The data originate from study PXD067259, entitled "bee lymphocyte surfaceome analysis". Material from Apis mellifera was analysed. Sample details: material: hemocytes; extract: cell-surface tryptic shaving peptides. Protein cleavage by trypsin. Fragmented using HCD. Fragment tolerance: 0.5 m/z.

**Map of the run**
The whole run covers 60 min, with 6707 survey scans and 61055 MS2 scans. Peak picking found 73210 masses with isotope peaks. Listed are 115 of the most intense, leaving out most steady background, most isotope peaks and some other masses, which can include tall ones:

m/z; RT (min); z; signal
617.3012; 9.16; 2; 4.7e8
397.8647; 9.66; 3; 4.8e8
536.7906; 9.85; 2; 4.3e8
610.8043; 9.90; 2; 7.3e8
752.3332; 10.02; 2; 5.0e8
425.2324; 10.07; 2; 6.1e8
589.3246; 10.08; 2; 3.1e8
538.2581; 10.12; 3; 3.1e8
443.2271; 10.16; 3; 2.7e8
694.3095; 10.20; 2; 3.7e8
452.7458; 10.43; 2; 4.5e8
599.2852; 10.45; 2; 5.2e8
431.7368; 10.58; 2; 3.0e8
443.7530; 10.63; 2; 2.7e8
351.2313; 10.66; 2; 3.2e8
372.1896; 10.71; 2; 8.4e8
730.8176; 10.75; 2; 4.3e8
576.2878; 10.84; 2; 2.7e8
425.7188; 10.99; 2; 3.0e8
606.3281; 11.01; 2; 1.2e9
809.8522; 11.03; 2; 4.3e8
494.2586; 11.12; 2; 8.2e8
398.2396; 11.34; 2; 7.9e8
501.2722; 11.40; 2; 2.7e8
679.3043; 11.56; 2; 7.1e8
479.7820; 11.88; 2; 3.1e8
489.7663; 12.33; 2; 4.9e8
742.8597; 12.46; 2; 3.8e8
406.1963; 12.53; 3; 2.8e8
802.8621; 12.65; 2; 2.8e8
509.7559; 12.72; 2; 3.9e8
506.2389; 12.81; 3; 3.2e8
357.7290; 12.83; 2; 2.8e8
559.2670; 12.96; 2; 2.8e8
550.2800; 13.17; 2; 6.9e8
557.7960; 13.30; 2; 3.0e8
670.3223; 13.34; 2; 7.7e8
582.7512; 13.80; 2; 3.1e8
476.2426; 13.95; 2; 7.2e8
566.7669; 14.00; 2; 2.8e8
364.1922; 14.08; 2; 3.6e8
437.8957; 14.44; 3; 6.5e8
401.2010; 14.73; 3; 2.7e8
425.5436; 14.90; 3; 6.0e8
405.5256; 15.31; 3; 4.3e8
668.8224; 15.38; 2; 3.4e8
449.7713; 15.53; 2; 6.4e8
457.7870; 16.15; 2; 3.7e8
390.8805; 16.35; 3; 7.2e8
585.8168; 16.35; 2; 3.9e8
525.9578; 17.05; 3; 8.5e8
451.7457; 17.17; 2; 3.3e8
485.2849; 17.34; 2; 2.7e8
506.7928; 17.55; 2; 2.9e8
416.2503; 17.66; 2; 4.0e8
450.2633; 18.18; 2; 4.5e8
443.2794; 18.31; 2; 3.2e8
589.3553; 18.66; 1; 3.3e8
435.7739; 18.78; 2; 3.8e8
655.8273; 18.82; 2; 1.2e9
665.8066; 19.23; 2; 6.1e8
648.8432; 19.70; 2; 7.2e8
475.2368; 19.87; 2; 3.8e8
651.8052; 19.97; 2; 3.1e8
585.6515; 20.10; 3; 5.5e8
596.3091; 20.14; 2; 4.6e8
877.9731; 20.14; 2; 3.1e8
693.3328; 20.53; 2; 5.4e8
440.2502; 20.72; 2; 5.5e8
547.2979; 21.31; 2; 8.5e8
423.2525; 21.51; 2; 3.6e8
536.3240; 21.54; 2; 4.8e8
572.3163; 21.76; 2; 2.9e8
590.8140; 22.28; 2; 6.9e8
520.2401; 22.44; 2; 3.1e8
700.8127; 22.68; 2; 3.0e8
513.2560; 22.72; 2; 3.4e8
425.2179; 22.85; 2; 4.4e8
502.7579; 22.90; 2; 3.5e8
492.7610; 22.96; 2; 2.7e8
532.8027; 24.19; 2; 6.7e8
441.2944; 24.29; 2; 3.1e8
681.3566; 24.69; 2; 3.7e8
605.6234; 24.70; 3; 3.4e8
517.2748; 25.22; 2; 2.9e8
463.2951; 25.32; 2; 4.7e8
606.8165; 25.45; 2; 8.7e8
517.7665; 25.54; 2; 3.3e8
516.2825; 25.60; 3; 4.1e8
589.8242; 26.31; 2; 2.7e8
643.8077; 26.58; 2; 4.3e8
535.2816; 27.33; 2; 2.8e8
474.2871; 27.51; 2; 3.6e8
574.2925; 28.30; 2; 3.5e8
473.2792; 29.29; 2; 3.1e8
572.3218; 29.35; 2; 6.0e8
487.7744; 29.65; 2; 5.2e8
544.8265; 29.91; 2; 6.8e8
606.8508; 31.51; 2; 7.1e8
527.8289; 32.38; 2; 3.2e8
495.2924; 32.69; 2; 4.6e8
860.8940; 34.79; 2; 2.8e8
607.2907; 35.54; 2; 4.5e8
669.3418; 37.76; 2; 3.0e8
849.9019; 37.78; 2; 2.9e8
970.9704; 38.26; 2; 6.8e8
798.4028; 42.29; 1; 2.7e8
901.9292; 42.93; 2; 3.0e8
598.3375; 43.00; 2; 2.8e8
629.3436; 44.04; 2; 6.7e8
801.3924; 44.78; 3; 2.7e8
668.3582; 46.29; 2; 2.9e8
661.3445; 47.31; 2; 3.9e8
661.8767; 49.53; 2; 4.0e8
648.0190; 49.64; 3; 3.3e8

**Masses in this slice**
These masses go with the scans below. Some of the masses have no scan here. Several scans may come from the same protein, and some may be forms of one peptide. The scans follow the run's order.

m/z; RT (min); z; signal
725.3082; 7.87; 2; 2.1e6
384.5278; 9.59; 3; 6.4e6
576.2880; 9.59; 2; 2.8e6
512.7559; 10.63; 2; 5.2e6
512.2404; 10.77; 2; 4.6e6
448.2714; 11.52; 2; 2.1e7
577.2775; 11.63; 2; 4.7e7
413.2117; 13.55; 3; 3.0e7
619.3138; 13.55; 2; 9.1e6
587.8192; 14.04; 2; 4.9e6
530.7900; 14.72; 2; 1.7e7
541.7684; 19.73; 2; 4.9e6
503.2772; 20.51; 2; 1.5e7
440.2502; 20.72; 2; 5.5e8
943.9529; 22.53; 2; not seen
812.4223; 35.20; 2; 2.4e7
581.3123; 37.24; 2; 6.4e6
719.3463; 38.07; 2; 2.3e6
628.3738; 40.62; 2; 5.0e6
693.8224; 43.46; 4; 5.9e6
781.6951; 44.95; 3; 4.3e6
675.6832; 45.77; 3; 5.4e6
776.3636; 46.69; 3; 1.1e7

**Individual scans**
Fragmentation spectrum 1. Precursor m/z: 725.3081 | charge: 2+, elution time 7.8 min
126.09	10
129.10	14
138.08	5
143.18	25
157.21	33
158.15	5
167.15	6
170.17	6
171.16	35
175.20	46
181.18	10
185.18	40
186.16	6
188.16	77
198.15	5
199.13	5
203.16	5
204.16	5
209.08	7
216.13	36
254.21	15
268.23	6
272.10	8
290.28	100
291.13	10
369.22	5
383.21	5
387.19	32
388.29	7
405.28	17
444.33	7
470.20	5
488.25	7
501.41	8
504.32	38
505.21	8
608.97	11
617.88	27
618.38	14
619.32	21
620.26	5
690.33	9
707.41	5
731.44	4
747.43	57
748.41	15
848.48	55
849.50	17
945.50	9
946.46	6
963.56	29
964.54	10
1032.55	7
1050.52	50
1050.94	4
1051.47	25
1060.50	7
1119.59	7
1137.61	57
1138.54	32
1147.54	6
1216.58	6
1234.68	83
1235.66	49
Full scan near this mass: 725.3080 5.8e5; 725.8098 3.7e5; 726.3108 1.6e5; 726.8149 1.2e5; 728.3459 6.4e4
Peptide matches:
1. NTPSSDTGADVDDR: confident, 99%
Annotation:
ion	m/z
y1-H2O	157.21
y1	175.20
a2	188.16
b2-H2O	198.15
b2	216.13
y2	290.28
b4-NH3	383.21
y3	405.28
b5-NH3	470.20
y4	504.32
y4 iso1	505.21
y12-H2O²⁺	608.97
y12²⁺	617.88
y5	619.32
y5 iso1	620.26
y6	690.33
y7	747.43
y7 iso1	748.41
y8	848.48
y8 iso1	849.50
y9-H2O	945.50
y9	963.56
y9 iso1	964.54
y10-H2O	1032.55
y10	1050.52
y11-H2O	1119.59
y11	1137.61
y11 iso1	1138.54
y12-H2O	1216.58
y12	1234.68
y12 iso1	1235.66

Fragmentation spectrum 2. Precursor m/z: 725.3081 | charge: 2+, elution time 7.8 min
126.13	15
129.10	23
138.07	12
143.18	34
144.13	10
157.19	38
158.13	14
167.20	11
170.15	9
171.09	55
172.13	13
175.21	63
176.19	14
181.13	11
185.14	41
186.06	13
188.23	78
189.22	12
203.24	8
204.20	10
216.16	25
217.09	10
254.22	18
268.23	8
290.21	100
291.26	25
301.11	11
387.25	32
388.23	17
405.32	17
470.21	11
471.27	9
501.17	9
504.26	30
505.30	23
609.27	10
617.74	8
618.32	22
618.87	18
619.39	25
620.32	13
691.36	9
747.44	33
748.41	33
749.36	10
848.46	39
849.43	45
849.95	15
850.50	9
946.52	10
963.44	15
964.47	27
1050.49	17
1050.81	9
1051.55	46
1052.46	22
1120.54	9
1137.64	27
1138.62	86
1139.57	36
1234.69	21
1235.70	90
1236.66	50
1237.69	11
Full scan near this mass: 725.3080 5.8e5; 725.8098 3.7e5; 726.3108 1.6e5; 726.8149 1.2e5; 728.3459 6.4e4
Same precursor as scan 1 and at about the same time. The peaks in common include that scan's y4, y5, y7, y8, y9, y10, y11 and y12.
Peptide matches:
1. NTPSSDTGADVDDR: confident, 99%
Annotation:
ion	m/z
y1-H2O	157.19
y1	175.21
a2	188.23
b2	216.16
y2	290.21
y3-H2O	387.25
y3	405.32
b5-NH3	470.21
y4	504.26
y5	619.39
y5 iso1	620.32
y7	747.44
y8	848.46
b10	946.52
y9	963.44
y10	1050.49
y11-NH3	1120.54
y11	1137.64
y12	1234.69

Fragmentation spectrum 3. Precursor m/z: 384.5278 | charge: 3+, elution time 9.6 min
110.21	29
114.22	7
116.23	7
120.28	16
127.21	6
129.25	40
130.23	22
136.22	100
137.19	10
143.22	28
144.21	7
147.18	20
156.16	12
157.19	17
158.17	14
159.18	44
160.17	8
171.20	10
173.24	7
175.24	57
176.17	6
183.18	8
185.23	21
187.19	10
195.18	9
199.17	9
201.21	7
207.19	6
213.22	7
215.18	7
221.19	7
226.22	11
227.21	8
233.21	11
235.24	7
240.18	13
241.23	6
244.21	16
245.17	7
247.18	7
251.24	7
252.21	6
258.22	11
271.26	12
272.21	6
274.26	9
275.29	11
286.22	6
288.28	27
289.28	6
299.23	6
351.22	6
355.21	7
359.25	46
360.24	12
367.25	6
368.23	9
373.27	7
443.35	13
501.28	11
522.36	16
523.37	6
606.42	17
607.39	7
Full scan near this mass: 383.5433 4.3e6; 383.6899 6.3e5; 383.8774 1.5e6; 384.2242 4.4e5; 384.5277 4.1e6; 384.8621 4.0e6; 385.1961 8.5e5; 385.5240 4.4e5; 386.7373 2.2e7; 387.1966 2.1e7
Peptide matches:
1. KEQDEYALR: probable, 85%
2. none of these: unlikely, 15%
Annotation:
ion	m/z
Y immonium	136.22
y1-H2O	157.19
y1	175.24
b2-H2O	240.18
b4²⁺	251.24
b2	258.22
y2-NH3	271.26
y2	288.28
y3	359.25
y3 iso1	360.24
b3-H2O	368.23
b4	501.28
y4	522.36
y4 iso1	523.37

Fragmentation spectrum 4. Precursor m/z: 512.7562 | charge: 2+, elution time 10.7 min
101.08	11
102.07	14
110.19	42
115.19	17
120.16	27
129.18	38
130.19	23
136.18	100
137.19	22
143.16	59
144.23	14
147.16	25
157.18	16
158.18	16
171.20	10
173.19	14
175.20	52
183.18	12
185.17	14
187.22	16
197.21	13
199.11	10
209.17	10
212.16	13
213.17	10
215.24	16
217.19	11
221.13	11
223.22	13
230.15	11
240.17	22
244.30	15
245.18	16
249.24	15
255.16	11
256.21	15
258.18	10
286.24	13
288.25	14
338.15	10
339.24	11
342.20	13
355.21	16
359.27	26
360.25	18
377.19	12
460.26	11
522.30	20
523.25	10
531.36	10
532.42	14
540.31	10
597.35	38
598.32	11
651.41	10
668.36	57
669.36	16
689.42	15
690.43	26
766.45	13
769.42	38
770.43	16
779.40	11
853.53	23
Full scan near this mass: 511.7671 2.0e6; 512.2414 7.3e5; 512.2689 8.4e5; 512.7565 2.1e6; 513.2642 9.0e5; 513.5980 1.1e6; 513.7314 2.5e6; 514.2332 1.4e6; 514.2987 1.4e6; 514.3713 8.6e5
Peptide matches:
1. AALTAGYSDR: confident, 99%
Annotation:
ion	m/z
a2	115.19
Y immonium	136.18
b2	143.16
y1-H2O	157.18
y1-NH3	158.18
y1	175.20
b3	256.21
b4-H2O	339.24
y3-H2O	359.27
y3	377.19
y4-H2O	522.30
y4	540.31
y5	597.35
y5 iso1	598.32
y6	668.36
y6 iso1	669.36
y7	769.42
y7 iso1	770.43

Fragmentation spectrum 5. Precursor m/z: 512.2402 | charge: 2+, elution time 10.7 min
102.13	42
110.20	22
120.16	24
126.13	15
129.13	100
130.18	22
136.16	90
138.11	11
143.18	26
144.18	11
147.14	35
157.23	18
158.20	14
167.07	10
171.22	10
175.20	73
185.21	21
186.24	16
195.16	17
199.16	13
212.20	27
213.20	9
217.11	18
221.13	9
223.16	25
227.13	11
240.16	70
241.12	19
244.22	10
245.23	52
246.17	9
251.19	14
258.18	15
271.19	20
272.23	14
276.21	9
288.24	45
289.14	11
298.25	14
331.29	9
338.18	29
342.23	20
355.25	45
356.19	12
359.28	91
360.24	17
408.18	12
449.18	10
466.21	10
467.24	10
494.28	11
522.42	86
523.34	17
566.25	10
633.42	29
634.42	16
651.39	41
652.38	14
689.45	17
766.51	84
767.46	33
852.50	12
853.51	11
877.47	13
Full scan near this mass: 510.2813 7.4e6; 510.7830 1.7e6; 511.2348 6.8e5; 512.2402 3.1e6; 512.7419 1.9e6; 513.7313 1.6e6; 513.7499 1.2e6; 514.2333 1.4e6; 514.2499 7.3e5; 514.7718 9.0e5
Against scan 3, this peptide measures about 128.10 Da lighter. The peaks in common include scan 3's y1, y2, y3 and y4.
Peptide matches:
1. EQDEYALR: confident, 99%
Annotation:
ion	m/z
a1	102.13
Y immonium	136.16
y1	175.20
b2-H2O	240.16
b2	258.18
y2-NH3	271.19
y2	288.24
y3-NH3	342.23
b3-H2O	355.25
y3	359.28
y3 iso1	360.24
y4	522.42
y4 iso1	523.34
y5-H2O	633.42
y5	651.39
y5 iso1	652.38
y6	766.51
y6 iso1	767.46
y7-NH3	877.47

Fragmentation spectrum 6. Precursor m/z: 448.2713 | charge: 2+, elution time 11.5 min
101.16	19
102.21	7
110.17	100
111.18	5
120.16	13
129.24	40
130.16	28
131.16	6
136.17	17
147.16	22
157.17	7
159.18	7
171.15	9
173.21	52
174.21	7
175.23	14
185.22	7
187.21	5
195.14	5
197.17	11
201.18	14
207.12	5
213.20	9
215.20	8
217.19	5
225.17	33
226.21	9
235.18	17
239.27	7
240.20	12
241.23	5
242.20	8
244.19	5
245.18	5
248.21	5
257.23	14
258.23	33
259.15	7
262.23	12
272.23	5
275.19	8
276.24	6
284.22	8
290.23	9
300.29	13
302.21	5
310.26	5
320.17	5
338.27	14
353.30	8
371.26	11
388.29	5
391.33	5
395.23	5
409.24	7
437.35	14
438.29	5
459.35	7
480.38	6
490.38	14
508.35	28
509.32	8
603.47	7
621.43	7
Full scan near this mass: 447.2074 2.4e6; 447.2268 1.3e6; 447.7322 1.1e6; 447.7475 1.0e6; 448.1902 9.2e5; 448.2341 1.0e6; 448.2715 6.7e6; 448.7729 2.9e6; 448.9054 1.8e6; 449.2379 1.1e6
Peptide matches:
1. HSLVALQK: confident, 99%
Annotation:
ion	m/z
y1-H2O	129.24
y1	147.16
a2	197.17
b2-H2O	207.12
b2	225.17
y2-H2O	257.23
y2-NH3	258.23
y2	275.19
a3	310.26
b3-H2O	320.17
b3	338.27
y3-NH3	371.26
y3	388.29
b4	437.35
b4 iso1	438.29
y4	459.35
a5	480.38
b5-H2O	490.38
b5	508.35
b5 iso1	509.32
b6-H2O	603.47
b6	621.43

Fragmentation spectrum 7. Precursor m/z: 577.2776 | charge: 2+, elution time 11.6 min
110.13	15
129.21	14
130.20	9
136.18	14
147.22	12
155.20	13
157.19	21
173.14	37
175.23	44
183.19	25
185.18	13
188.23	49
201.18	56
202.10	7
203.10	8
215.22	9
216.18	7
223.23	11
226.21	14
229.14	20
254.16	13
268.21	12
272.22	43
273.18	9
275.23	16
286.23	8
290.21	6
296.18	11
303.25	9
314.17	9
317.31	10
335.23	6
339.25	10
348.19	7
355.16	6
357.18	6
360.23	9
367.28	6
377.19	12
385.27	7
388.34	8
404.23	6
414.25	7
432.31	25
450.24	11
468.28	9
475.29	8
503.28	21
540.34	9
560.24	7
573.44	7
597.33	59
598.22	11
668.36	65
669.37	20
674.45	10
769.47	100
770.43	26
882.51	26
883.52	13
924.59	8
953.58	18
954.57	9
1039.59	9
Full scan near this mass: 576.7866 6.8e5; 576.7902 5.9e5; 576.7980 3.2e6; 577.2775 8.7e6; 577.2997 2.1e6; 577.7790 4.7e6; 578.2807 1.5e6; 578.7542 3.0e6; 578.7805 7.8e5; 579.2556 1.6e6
Compared with scan 4, this peptide measures about 129.04 Da heavier. Recurring here: that scan's y1, y3, y4, y5, y6 and y7. Shifted by that mass: scan 4's b2 to 272.22 (b3 here), b3 to 385.27 (b4 here).
Peptide matches:
1. EAALTAGYSDR: confident, 99%
Annotation:
ion	m/z
Y immonium	136.18
y1-H2O	157.19
a2	173.14
y1	175.23
b2-H2O	183.19
b2	201.18
b3-H2O	254.16
b3	272.22
y2	290.21
a4	357.18
y3-NH3	360.23
b4-H2O	367.28
y3	377.19
b4	385.27
b5-H2O	468.28
y4	540.34
y5	597.33
y5 iso1	598.22
y6	668.36
y6 iso1	669.37
y7	769.47
y7 iso1	770.43
y8	882.51
y8 iso1	883.52
y9	953.58
y9 iso1	954.57

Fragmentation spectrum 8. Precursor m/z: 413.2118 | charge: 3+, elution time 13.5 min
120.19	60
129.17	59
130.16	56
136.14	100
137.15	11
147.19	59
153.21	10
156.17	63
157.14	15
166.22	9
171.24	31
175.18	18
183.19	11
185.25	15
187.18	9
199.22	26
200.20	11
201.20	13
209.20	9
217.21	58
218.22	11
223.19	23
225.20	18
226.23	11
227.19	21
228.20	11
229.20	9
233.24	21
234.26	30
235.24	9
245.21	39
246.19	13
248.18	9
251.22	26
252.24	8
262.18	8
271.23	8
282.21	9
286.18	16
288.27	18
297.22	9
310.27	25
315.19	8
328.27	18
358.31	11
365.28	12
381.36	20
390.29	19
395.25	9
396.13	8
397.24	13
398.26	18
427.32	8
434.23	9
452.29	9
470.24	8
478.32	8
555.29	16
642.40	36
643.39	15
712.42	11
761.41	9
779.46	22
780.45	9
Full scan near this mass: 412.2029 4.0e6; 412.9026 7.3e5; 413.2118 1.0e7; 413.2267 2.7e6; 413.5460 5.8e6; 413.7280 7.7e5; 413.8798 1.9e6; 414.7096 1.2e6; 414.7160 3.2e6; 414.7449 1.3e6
Peptide matches:
1. TPFLHSGTSYK: confident, 99%
Annotation:
ion	m/z
F immonium	120.19
y1-H2O	129.17
Y immonium	136.14
y1	147.19
a2	171.24
b2	199.22
y2	310.27
b3-H2O	328.27
y7²⁺	390.29
y3	397.24
y5	555.29
y6	642.40
y6 iso1	643.39
y7	779.46
y7 iso1	780.45

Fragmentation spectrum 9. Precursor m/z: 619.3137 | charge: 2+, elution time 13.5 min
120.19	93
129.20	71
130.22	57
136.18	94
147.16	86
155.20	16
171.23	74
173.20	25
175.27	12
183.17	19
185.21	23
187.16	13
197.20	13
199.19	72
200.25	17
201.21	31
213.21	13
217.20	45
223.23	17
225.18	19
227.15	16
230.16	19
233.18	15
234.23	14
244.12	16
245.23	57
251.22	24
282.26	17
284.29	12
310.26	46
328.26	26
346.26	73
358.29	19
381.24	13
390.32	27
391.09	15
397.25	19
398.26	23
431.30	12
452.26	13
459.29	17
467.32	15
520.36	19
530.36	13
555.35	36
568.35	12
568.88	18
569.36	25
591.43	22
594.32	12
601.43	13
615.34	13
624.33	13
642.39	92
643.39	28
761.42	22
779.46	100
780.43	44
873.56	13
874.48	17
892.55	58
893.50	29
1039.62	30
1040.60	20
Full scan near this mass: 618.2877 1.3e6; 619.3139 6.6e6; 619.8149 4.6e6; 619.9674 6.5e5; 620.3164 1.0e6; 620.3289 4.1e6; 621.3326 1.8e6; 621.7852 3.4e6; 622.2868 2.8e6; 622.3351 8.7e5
The same neutral mass as scan 8, in a different charge state and at about the same time. Recurring here: scan 8's b2, y1, y2, y3, y5, y6, y7 and y7²⁺.
Peptide matches:
1. TPFLHSGTSYK: confident, 99%
Annotation:
ion	m/z
F immonium	120.19
y1-H2O	129.20
Y immonium	136.18
y1	147.16
a2	171.23
b2	199.19
y2	310.26
b3-H2O	328.26
b3	346.26
y7²⁺	390.32
y3	397.25
a4	431.30
b4	459.29
y9²⁺	520.36
y5	555.35
y10²⁺	568.88
y6-H2O	624.33
y6	642.39
y6 iso1	643.39
y7-H2O	761.42
y7	779.46
y7 iso1	780.43
y8-H2O	874.48
y8	892.55
y8 iso1	893.50
y9	1039.62
y9 iso1	1040.60

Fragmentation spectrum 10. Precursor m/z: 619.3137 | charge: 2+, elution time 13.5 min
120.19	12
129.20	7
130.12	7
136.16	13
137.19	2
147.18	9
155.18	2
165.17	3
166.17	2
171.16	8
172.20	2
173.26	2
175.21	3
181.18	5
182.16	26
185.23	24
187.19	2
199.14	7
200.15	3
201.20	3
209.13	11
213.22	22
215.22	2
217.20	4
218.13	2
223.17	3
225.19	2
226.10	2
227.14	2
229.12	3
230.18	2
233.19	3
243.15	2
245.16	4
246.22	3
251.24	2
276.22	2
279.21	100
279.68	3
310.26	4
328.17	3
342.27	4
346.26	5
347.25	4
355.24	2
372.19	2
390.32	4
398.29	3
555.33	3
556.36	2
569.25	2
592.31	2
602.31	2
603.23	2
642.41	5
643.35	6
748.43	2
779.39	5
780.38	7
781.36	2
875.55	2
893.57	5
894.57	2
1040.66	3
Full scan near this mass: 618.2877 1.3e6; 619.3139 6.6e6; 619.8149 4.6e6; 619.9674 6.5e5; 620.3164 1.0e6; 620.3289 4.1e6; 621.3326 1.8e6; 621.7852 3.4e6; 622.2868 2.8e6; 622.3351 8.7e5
Same precursor as scan 9 and at about the same time. Recurring here: that scan's b2, b3, y1, y2, y5, y6, y7 and y7²⁺.
Peptide matches:
1. TPFLHSGTSYK: confident, 99%
Annotation:
ion	m/z
F immonium	120.19
y1-H2O	129.20
Y immonium	136.16
y1	147.18
a2	171.16
b2-H2O	181.18
b2-NH3	182.16
b2	199.14
y2	310.26
b3-H2O	328.17
b3	346.26
y7²⁺	390.32
y5	555.33
y6	642.41
y7	779.39

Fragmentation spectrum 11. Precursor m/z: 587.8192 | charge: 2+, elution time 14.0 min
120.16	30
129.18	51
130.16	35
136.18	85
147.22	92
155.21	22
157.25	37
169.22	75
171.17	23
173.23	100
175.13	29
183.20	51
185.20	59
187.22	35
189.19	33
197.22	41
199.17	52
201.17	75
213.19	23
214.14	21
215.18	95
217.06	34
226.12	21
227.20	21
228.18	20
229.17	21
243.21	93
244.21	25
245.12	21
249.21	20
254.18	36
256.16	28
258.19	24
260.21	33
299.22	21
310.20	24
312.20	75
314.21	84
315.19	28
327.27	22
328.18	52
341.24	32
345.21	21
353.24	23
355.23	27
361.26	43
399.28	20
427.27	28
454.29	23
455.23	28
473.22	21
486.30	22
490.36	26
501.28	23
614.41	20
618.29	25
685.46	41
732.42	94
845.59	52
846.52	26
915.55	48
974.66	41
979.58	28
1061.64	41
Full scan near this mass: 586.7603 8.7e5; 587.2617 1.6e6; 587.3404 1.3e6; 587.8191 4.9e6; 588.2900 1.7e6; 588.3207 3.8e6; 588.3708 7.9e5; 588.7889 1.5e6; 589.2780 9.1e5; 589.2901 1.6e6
Peptide matches:
1. LSEINQETIK: confident, 99%
Annotation:
ion	m/z
y1-H2O	129.18
y1	147.22
a2	173.23
b2-H2O	183.20
b2	201.17
y2	260.21
b3-H2O	312.20
y3	361.26
y4	490.36
y5	618.29
b6	685.46
y6	732.42
y7	845.59
y7 iso1	846.52
b8	915.55
y8	974.66
y9	1061.64

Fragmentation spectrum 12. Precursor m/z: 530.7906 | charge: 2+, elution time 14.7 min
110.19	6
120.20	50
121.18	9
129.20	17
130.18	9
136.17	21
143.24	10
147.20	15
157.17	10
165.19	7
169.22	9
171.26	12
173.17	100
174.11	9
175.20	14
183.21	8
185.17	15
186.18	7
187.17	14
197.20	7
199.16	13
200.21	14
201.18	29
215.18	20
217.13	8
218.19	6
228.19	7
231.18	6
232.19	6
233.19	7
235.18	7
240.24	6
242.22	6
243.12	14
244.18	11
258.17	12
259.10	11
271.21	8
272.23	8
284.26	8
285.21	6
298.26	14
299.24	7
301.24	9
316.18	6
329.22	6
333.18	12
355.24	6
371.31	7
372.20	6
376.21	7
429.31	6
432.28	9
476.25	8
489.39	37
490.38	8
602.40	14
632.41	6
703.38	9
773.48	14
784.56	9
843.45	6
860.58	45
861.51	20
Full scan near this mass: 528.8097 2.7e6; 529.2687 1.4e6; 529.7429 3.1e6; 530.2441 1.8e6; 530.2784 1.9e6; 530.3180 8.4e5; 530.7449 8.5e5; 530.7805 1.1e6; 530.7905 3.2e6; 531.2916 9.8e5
Peptide matches:
1. SLSGNLGVTGR: confident, 99%
Annotation:
ion	m/z
y1-H2O	157.17
a2	173.17
y1	175.20
b2-H2O	183.21
b2	201.18
y2-NH3	215.18
y2	232.19
b3-NH3	271.21
y3-NH3	316.18
y3	333.18
y4	432.28
y5	489.39
y5 iso1	490.38
y6	602.40
y8	773.48
y9-NH3	843.45
y9	860.58
y9 iso1	861.51

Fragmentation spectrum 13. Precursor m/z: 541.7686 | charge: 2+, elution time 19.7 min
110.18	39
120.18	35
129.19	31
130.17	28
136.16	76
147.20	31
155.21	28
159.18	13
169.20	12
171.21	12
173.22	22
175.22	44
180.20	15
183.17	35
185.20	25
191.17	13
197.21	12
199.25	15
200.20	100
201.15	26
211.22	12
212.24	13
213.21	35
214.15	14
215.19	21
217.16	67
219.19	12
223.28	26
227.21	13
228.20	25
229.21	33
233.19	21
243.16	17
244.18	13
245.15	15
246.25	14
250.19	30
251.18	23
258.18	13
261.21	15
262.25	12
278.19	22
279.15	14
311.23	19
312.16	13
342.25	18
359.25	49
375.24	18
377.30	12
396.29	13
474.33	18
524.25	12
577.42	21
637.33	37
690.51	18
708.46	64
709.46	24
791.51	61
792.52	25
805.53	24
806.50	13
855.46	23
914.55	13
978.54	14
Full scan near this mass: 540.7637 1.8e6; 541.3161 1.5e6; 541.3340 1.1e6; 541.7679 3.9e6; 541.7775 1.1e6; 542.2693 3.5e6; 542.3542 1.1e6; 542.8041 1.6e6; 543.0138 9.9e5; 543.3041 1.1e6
Peptide matches:
1. NLM(+15.99)AYDLAR: confident, 99%
Annotation:
ion	m/z
Y immonium	136.16
y1	175.22
a2	200.20
b2-NH3	211.22
b2	228.20
y2	246.25
y3-NH3	342.25
y3	359.25
b3	375.24
y4	474.33
y5	637.33
y6	708.46
y6 iso1	709.46
y7	855.46

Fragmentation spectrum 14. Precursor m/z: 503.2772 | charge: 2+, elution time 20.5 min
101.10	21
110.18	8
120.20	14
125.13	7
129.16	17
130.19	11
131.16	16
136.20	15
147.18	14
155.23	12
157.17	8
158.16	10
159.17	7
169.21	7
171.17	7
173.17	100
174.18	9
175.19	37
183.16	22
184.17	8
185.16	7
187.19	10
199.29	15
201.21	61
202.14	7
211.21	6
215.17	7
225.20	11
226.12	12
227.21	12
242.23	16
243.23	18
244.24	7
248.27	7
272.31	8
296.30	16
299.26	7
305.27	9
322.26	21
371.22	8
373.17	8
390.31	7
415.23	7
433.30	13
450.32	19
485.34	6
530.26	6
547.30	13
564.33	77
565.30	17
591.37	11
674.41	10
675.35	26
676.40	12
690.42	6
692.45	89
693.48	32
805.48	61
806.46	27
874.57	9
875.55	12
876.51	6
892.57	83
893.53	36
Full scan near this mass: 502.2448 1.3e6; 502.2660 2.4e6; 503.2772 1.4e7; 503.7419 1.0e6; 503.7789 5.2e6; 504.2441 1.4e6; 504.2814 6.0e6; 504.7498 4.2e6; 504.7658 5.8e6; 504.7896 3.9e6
Peptide matches:
1. LSLQNQFR: confident, 99%
Annotation:
ion	m/z
F immonium	120.20
y1-H2O	157.17
y1-NH3	158.16
a2	173.17
y1	175.19
b2-H2O	183.16
b2	201.21
b3-H2O	296.30
y2-NH3	305.27
y2	322.26
y3-NH3	433.30
y3	450.32
y4-NH3	547.30
y4	564.33
y4 iso1	565.30
y5-H2O	674.41
y5-NH3	675.35
y5-NH3 iso1	676.40
y5	692.45
y5 iso1	693.48
y6	805.48
y6 iso1	806.46
y7-H2O	874.57
y7-NH3	875.55
y7-NH3 iso1	876.51
y7	892.57
y7 iso1	893.53

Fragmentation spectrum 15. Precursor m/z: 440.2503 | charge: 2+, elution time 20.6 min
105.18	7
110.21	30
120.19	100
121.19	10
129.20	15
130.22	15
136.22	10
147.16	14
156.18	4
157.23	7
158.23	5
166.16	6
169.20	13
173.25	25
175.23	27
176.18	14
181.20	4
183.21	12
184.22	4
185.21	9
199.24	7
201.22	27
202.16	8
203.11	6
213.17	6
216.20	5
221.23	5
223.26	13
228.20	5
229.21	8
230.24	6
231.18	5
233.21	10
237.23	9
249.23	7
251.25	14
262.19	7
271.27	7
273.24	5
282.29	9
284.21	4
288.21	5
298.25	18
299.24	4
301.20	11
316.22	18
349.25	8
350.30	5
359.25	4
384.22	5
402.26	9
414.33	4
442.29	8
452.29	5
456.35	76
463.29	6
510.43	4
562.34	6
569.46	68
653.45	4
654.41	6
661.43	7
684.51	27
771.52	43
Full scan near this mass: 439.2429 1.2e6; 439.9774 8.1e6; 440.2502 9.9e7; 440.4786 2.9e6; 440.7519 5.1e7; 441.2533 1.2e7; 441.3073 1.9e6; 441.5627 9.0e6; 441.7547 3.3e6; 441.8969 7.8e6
Peptide matches: no reliable match

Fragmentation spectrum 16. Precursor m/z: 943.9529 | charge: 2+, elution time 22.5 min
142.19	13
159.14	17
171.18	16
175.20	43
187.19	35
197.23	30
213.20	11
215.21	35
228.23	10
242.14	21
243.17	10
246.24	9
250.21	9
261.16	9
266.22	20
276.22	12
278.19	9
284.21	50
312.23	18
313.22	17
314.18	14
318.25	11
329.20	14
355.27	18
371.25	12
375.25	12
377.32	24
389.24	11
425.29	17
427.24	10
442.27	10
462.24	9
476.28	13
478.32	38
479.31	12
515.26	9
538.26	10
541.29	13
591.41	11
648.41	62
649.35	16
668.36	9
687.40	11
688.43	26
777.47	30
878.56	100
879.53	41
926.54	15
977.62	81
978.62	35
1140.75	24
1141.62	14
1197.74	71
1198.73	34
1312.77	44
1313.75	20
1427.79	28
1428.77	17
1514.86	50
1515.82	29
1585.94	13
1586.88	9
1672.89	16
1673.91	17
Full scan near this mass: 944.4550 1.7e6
Peptide matches:
1. ITSASDDGYVTEGITTTR: confident, 99%
Annotation:
ion	m/z
y1	175.20
a2	187.19
b2-H2O	197.23
b2	215.21
y2	276.22
b3-H2O	284.21
b4-H2O	355.27
y3	377.32
b5-H2O	442.27
y4	478.32
y4 iso1	479.31
y5	591.41
y6	648.41
y6 iso1	649.35
y7	777.47
y8	878.56
y8 iso1	879.53
y9	977.62
y9 iso1	978.62
y10	1140.75
y10 iso1	1141.62
y11	1197.74
y11 iso1	1198.73
y12	1312.77
y12 iso1	1313.75
y13	1427.79
y13 iso1	1428.77
y14	1514.86
y14 iso1	1515.82
y15	1585.94
y15 iso1	1586.88
y16	1672.89
y16 iso1	1673.91

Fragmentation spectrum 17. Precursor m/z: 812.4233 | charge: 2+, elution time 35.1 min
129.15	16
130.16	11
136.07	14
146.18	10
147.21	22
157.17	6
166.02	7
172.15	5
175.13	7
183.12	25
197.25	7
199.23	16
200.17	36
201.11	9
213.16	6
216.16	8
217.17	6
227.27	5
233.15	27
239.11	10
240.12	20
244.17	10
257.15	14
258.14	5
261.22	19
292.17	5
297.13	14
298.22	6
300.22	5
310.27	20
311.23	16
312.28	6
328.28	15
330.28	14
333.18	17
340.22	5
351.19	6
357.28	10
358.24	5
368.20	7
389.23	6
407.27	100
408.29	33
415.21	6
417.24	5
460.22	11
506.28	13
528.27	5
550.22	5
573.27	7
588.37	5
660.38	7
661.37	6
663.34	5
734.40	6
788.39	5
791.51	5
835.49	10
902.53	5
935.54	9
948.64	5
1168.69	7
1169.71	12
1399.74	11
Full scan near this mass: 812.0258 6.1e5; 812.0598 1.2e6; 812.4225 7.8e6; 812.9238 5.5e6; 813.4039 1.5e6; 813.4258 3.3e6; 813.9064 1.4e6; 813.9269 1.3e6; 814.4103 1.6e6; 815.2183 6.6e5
Peptide matches:
1. AQQQGYLTDIVPYK: confident, 99%
Annotation:
ion	m/z
y1-H2O	129.15
Y immonium	136.07
y1	147.21
a2	172.15
b2-NH3	183.12
b2	200.17
y2-H2O	292.17
a3	300.22
y2 or b3-H2O	310.27
b3	328.28
y3-H2O	389.23
y3	407.27
y3 iso1	408.29
y4	506.28
y6	734.40
y7	835.49
y8	948.64
y10	1168.69

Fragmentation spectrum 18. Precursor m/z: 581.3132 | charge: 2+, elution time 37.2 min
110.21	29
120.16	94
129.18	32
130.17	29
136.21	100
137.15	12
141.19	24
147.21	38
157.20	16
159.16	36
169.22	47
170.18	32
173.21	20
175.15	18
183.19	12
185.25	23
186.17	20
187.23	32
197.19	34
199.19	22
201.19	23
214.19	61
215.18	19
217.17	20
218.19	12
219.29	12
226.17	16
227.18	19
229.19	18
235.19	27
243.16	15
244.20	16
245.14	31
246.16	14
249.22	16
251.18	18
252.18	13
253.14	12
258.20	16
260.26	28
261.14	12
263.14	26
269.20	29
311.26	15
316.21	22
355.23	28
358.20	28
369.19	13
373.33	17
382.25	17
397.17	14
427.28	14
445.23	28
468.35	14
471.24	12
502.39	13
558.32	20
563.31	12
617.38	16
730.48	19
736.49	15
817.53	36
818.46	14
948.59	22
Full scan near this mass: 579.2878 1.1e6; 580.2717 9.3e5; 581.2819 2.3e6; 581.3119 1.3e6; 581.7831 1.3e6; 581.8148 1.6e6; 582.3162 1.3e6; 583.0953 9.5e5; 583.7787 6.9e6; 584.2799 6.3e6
Peptide matches:
1. VNMSLDEIIK: confident, 99%
Annotation:
ion	m/z
y1-H2O	129.18
y1	147.21
b2-NH3	197.19
b2	214.19
y2	260.26
y3-H2O	355.23
y3	373.33
y4	502.39
y5	617.38
y6	730.48
y7	817.53
y7 iso1	818.46
y8	948.59

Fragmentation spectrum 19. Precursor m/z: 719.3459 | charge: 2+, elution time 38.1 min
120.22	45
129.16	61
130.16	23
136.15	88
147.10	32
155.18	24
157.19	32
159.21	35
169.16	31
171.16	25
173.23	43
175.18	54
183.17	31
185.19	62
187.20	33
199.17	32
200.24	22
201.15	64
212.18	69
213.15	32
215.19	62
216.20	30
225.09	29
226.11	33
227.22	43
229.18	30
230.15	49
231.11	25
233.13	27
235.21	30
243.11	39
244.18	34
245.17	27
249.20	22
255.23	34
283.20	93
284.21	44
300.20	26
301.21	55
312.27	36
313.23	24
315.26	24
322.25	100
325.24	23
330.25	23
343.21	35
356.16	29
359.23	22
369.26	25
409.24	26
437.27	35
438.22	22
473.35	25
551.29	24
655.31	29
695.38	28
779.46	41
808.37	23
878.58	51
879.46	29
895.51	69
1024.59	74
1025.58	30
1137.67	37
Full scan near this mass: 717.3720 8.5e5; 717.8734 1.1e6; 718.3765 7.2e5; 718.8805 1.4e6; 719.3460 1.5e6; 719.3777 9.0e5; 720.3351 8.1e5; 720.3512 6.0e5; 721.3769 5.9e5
Peptide matches:
1. AGTAIESIEEDFR: confident, 99%
Annotation:
ion	m/z
F immonium	120.22
b2	129.16
y1-H2O	157.19
y1	175.18
b3-H2O	212.18
b3	230.15
b4-H2O	283.20
b4	301.21
y2	322.25
y3	437.27
y11²⁺	655.31
y5	695.38
y6	808.37
y7	895.51
y8	1024.59
y8 iso1	1025.58
y9	1137.67

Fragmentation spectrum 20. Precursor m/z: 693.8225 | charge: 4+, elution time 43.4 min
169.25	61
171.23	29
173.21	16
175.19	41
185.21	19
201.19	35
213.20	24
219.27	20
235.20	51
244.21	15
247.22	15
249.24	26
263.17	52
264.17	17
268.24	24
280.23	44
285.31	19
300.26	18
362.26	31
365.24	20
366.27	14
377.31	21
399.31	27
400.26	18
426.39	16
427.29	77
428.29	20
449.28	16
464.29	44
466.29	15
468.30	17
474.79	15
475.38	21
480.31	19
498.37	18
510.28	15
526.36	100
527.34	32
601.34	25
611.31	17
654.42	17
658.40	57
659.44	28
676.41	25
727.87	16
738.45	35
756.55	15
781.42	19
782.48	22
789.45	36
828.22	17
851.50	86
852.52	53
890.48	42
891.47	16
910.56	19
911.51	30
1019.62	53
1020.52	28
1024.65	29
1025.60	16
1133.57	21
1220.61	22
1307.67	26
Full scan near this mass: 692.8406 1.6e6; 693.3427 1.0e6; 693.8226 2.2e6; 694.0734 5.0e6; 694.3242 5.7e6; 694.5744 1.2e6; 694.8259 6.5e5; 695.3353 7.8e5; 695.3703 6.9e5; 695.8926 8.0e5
Peptide matches:
1. AAHFVPDLPAVAEFSSNETMGHSSDR: confident, 99%
Annotation:
ion	m/z
y1	175.19
b3	280.23
y3	377.31
a4	399.31
b8²⁺	426.39
b4	427.29
b4 iso1	428.29
y4	464.29
b9²⁺	474.79
a5	498.37
y9²⁺ or b10²⁺	510.28
b5	526.36
b5 iso1	527.34
y5	601.34
y12²⁺	654.42
y6	658.40
y6 iso1	659.44
y13²⁺	727.87
b7	738.45
y7	789.45
y15²⁺	828.22
b8	851.50
b8 iso1	852.52
y8	890.48
y8 iso1	891.47
b10	1019.62
b10 iso1	1020.52
y10	1133.57
y11	1220.61
y12	1307.67

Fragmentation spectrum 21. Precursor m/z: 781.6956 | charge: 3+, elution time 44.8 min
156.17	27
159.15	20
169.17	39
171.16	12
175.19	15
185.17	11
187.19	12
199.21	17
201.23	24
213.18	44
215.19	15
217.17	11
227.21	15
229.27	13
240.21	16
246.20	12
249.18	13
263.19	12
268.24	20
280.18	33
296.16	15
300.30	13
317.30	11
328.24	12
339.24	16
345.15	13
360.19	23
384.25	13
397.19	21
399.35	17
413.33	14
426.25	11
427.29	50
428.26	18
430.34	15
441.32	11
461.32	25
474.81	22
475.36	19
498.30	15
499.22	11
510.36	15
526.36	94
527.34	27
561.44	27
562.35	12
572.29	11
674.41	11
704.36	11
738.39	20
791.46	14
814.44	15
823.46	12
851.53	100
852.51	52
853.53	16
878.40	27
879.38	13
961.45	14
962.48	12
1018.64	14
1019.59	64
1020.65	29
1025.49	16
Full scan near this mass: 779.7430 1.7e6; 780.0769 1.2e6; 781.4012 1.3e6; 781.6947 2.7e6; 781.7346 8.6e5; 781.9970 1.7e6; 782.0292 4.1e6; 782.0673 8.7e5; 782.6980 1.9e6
Compared with scan 20, this peptide measures about 429.20 Da lighter. The peaks in common include that scan's b3, b4, b5, b7, b8, b8²⁺, b9²⁺ and b10. Moved by the same mass: that scan's y7 to 360.19 (y3 here), y8 to 461.32 (y4 here), y10 to 704.36 (y6 here), y11 to 791.46 (y7 here), y12 to 878.40 (y8 here).
Peptide matches:
1. AAHFVPDLPAVAEFSSNETM(+15.99)GH: confident, 99%
Annotation:
ion	m/z
y1	156.17
y2	213.18
b3	280.18
y3	360.19
b8²⁺	426.25
b4	427.29
b4 iso1	428.26
y4	461.32
b9²⁺	474.81
b10²⁺	510.36
b5	526.36
b5 iso1	527.34
y5-H2O	572.29
y6	704.36
b7	738.39
y7	791.46
b8	851.53
b8 iso1	852.51
y8	878.40
y8 iso1	879.38
b10	1019.59
b10 iso1	1020.65
y9	1025.49

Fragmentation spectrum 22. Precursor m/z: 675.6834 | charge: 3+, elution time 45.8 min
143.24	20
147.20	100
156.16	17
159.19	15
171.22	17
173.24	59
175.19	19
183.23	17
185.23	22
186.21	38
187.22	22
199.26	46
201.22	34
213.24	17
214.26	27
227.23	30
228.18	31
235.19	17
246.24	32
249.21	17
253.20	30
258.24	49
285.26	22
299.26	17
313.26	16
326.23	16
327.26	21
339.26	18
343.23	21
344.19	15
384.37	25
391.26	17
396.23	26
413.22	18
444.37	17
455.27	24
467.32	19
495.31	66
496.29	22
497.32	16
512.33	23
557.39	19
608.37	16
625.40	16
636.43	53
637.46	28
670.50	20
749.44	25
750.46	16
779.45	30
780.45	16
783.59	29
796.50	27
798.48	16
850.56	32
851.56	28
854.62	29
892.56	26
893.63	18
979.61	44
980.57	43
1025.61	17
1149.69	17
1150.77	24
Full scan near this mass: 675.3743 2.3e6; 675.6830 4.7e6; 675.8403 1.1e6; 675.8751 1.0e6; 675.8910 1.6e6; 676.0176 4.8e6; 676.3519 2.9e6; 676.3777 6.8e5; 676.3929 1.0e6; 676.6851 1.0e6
Peptide matches: not identified

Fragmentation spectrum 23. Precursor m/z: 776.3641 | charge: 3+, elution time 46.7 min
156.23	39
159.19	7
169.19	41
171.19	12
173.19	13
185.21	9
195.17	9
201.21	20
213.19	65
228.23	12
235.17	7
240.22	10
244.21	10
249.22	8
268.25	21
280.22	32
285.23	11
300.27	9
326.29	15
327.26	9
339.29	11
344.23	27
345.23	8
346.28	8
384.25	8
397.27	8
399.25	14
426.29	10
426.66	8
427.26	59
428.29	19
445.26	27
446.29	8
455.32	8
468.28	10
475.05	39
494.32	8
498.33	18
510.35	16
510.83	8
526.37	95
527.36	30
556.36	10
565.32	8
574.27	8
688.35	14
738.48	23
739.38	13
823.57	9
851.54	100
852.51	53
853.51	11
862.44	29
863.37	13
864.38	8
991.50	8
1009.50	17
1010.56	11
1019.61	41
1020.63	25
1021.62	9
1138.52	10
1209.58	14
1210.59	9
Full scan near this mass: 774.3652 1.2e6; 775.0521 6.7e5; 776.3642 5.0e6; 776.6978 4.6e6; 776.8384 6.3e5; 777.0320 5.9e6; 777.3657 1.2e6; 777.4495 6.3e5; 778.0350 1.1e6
Compared with scan 21, the neutral mass is about 15.99 Da lighter. Shared peaks include scan 21's b7, b8, b8²⁺, b9²⁺, b10, b10²⁺, y1 and y2. Moved by the same mass: scan 21's y3 to 344.23, y4 to 445.26, y6 to 688.35, y8 to 862.44, y9 to 1009.50.
Peptide matches:
1. AAHFVPDLPAVAEFSSNETMGH: confident, 99%
Annotation:
ion	m/z
y1	156.23
y2-H2O	195.17
y2	213.19
b3	280.22
y3-H2O	326.29
y3	344.23
a4	399.25
b8²⁺	426.29
b4	427.26
b4 iso1	428.29
y4	445.26
y4 iso1	446.29
b9²⁺	475.05
a5	498.33
b10²⁺	510.35
b5	526.37
b5 iso1	527.36
y5-H2O	556.36
y5	574.27
y6	688.35
b7	738.48
b7 iso1	739.38
a8	823.57
b8	851.54
b8 iso1	852.51
y8	862.44
y8 iso1	863.37
y9-H2O	991.50
y9	1009.50
y9 iso1	1010.56
b10	1019.61
b10 iso1	1020.63
y10	1138.52
y11	1209.58
y11 iso1	1210.59

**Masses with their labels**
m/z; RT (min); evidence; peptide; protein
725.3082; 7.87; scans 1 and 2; NTPSSDTGADVDDR; Uncharacterized protein DDB_G0287625 (A0A7M7R9S6)
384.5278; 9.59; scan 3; KEQDEYALR; acetyl-CoA C-acyltransferase (A0A7M7RCD8)
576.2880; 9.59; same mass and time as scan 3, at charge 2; KEQDEYALR; acetyl-CoA C-acyltransferase (A0A7M7RCD8)
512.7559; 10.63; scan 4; AALTAGYSDR; acetyl-CoA C-acyltransferase (A0A7M7RCD8)
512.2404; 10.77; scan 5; EQDEYALR; acetyl-CoA C-acyltransferase (A0A7M7RCD8)
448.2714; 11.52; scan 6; HSLVALQK; acetyl-CoA C-acyltransferase (A0A7M7RCD8)
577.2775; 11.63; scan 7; EAALTAGYSDR; acetyl-CoA C-acyltransferase (A0A7M7RCD8)
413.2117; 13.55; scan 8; TPFLHSGTSYK; acetyl-CoA C-acyltransferase (A0A7M7RCD8)
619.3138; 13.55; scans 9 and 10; TPFLHSGTSYK; acetyl-CoA C-acyltransferase (A0A7M7RCD8)
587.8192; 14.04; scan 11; LSEINQETIK; Borealin isoform X1 (A0A7M7IL90)
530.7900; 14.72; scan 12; SLSGNLGVTGR; Uncharacterized protein DDB_G0287625 (A0A7M7R9S6)
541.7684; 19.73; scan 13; NLM(+15.99)AYDLAR; acetyl-CoA C-acyltransferase (A0A7M7RCD8)
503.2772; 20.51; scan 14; LSLQNQFR; Uncharacterized protein DDB_G0287625 (A0A7M7R9S6)
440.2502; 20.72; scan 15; unknown; -
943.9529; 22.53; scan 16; ITSASDDGYVTEGITTTR; Borealin isoform X1 (A0A7M7IL90)
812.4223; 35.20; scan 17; AQQQGYLTDIVPYK; acetyl-CoA C-acyltransferase (A0A7M7RCD8)
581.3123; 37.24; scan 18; VNMSLDEIIK; Uncharacterized protein DDB_G0287625 (A0A7M7R9S6)
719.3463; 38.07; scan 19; AGTAIESIEEDFR; Alpha-actinin, sarcomeric (A0A7M7MQ39)
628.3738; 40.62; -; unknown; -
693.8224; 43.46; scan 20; AAHFVPDLPAVAEFSSNETMGHSSDR; acetyl-CoA C-acyltransferase (A0A7M7RCD8)
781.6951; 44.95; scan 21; AAHFVPDLPAVAEFSSNETM(+15.99)GH; acetyl-CoA C-acyltransferase (A0A7M7RCD8)
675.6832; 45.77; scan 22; unknown; -
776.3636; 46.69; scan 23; AAHFVPDLPAVAEFSSNETMGH; acetyl-CoA C-acyltransferase (A0A7M7RCD8)

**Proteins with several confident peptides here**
- Scans 1, 2, 12, 14 and 18: 4 peptides of Uncharacterized protein DDB_G0287625 (LOC552006, A0A7M7R9S6). These scans cover residues 8-17, 206-213, 355-368 and 376-386 of its 394 residues.
- Scans 3, 4, 5, 6, 7, 8, 9, 10, 13, 17, 20, 21 and 23: 10 peptides of acetyl-CoA C-acyltransferase (551775, A0A7M7RCD8). These scans cover residues 50-77, 106-116, 192-217, 227-235 and 243-256 of its 466 residues.
- Scans 11 and 16: 2 peptides of Borealin isoform X1 (724643, A0A7M7IL90). These scans cover residues 124-141 and 167-176 of its 299 residues.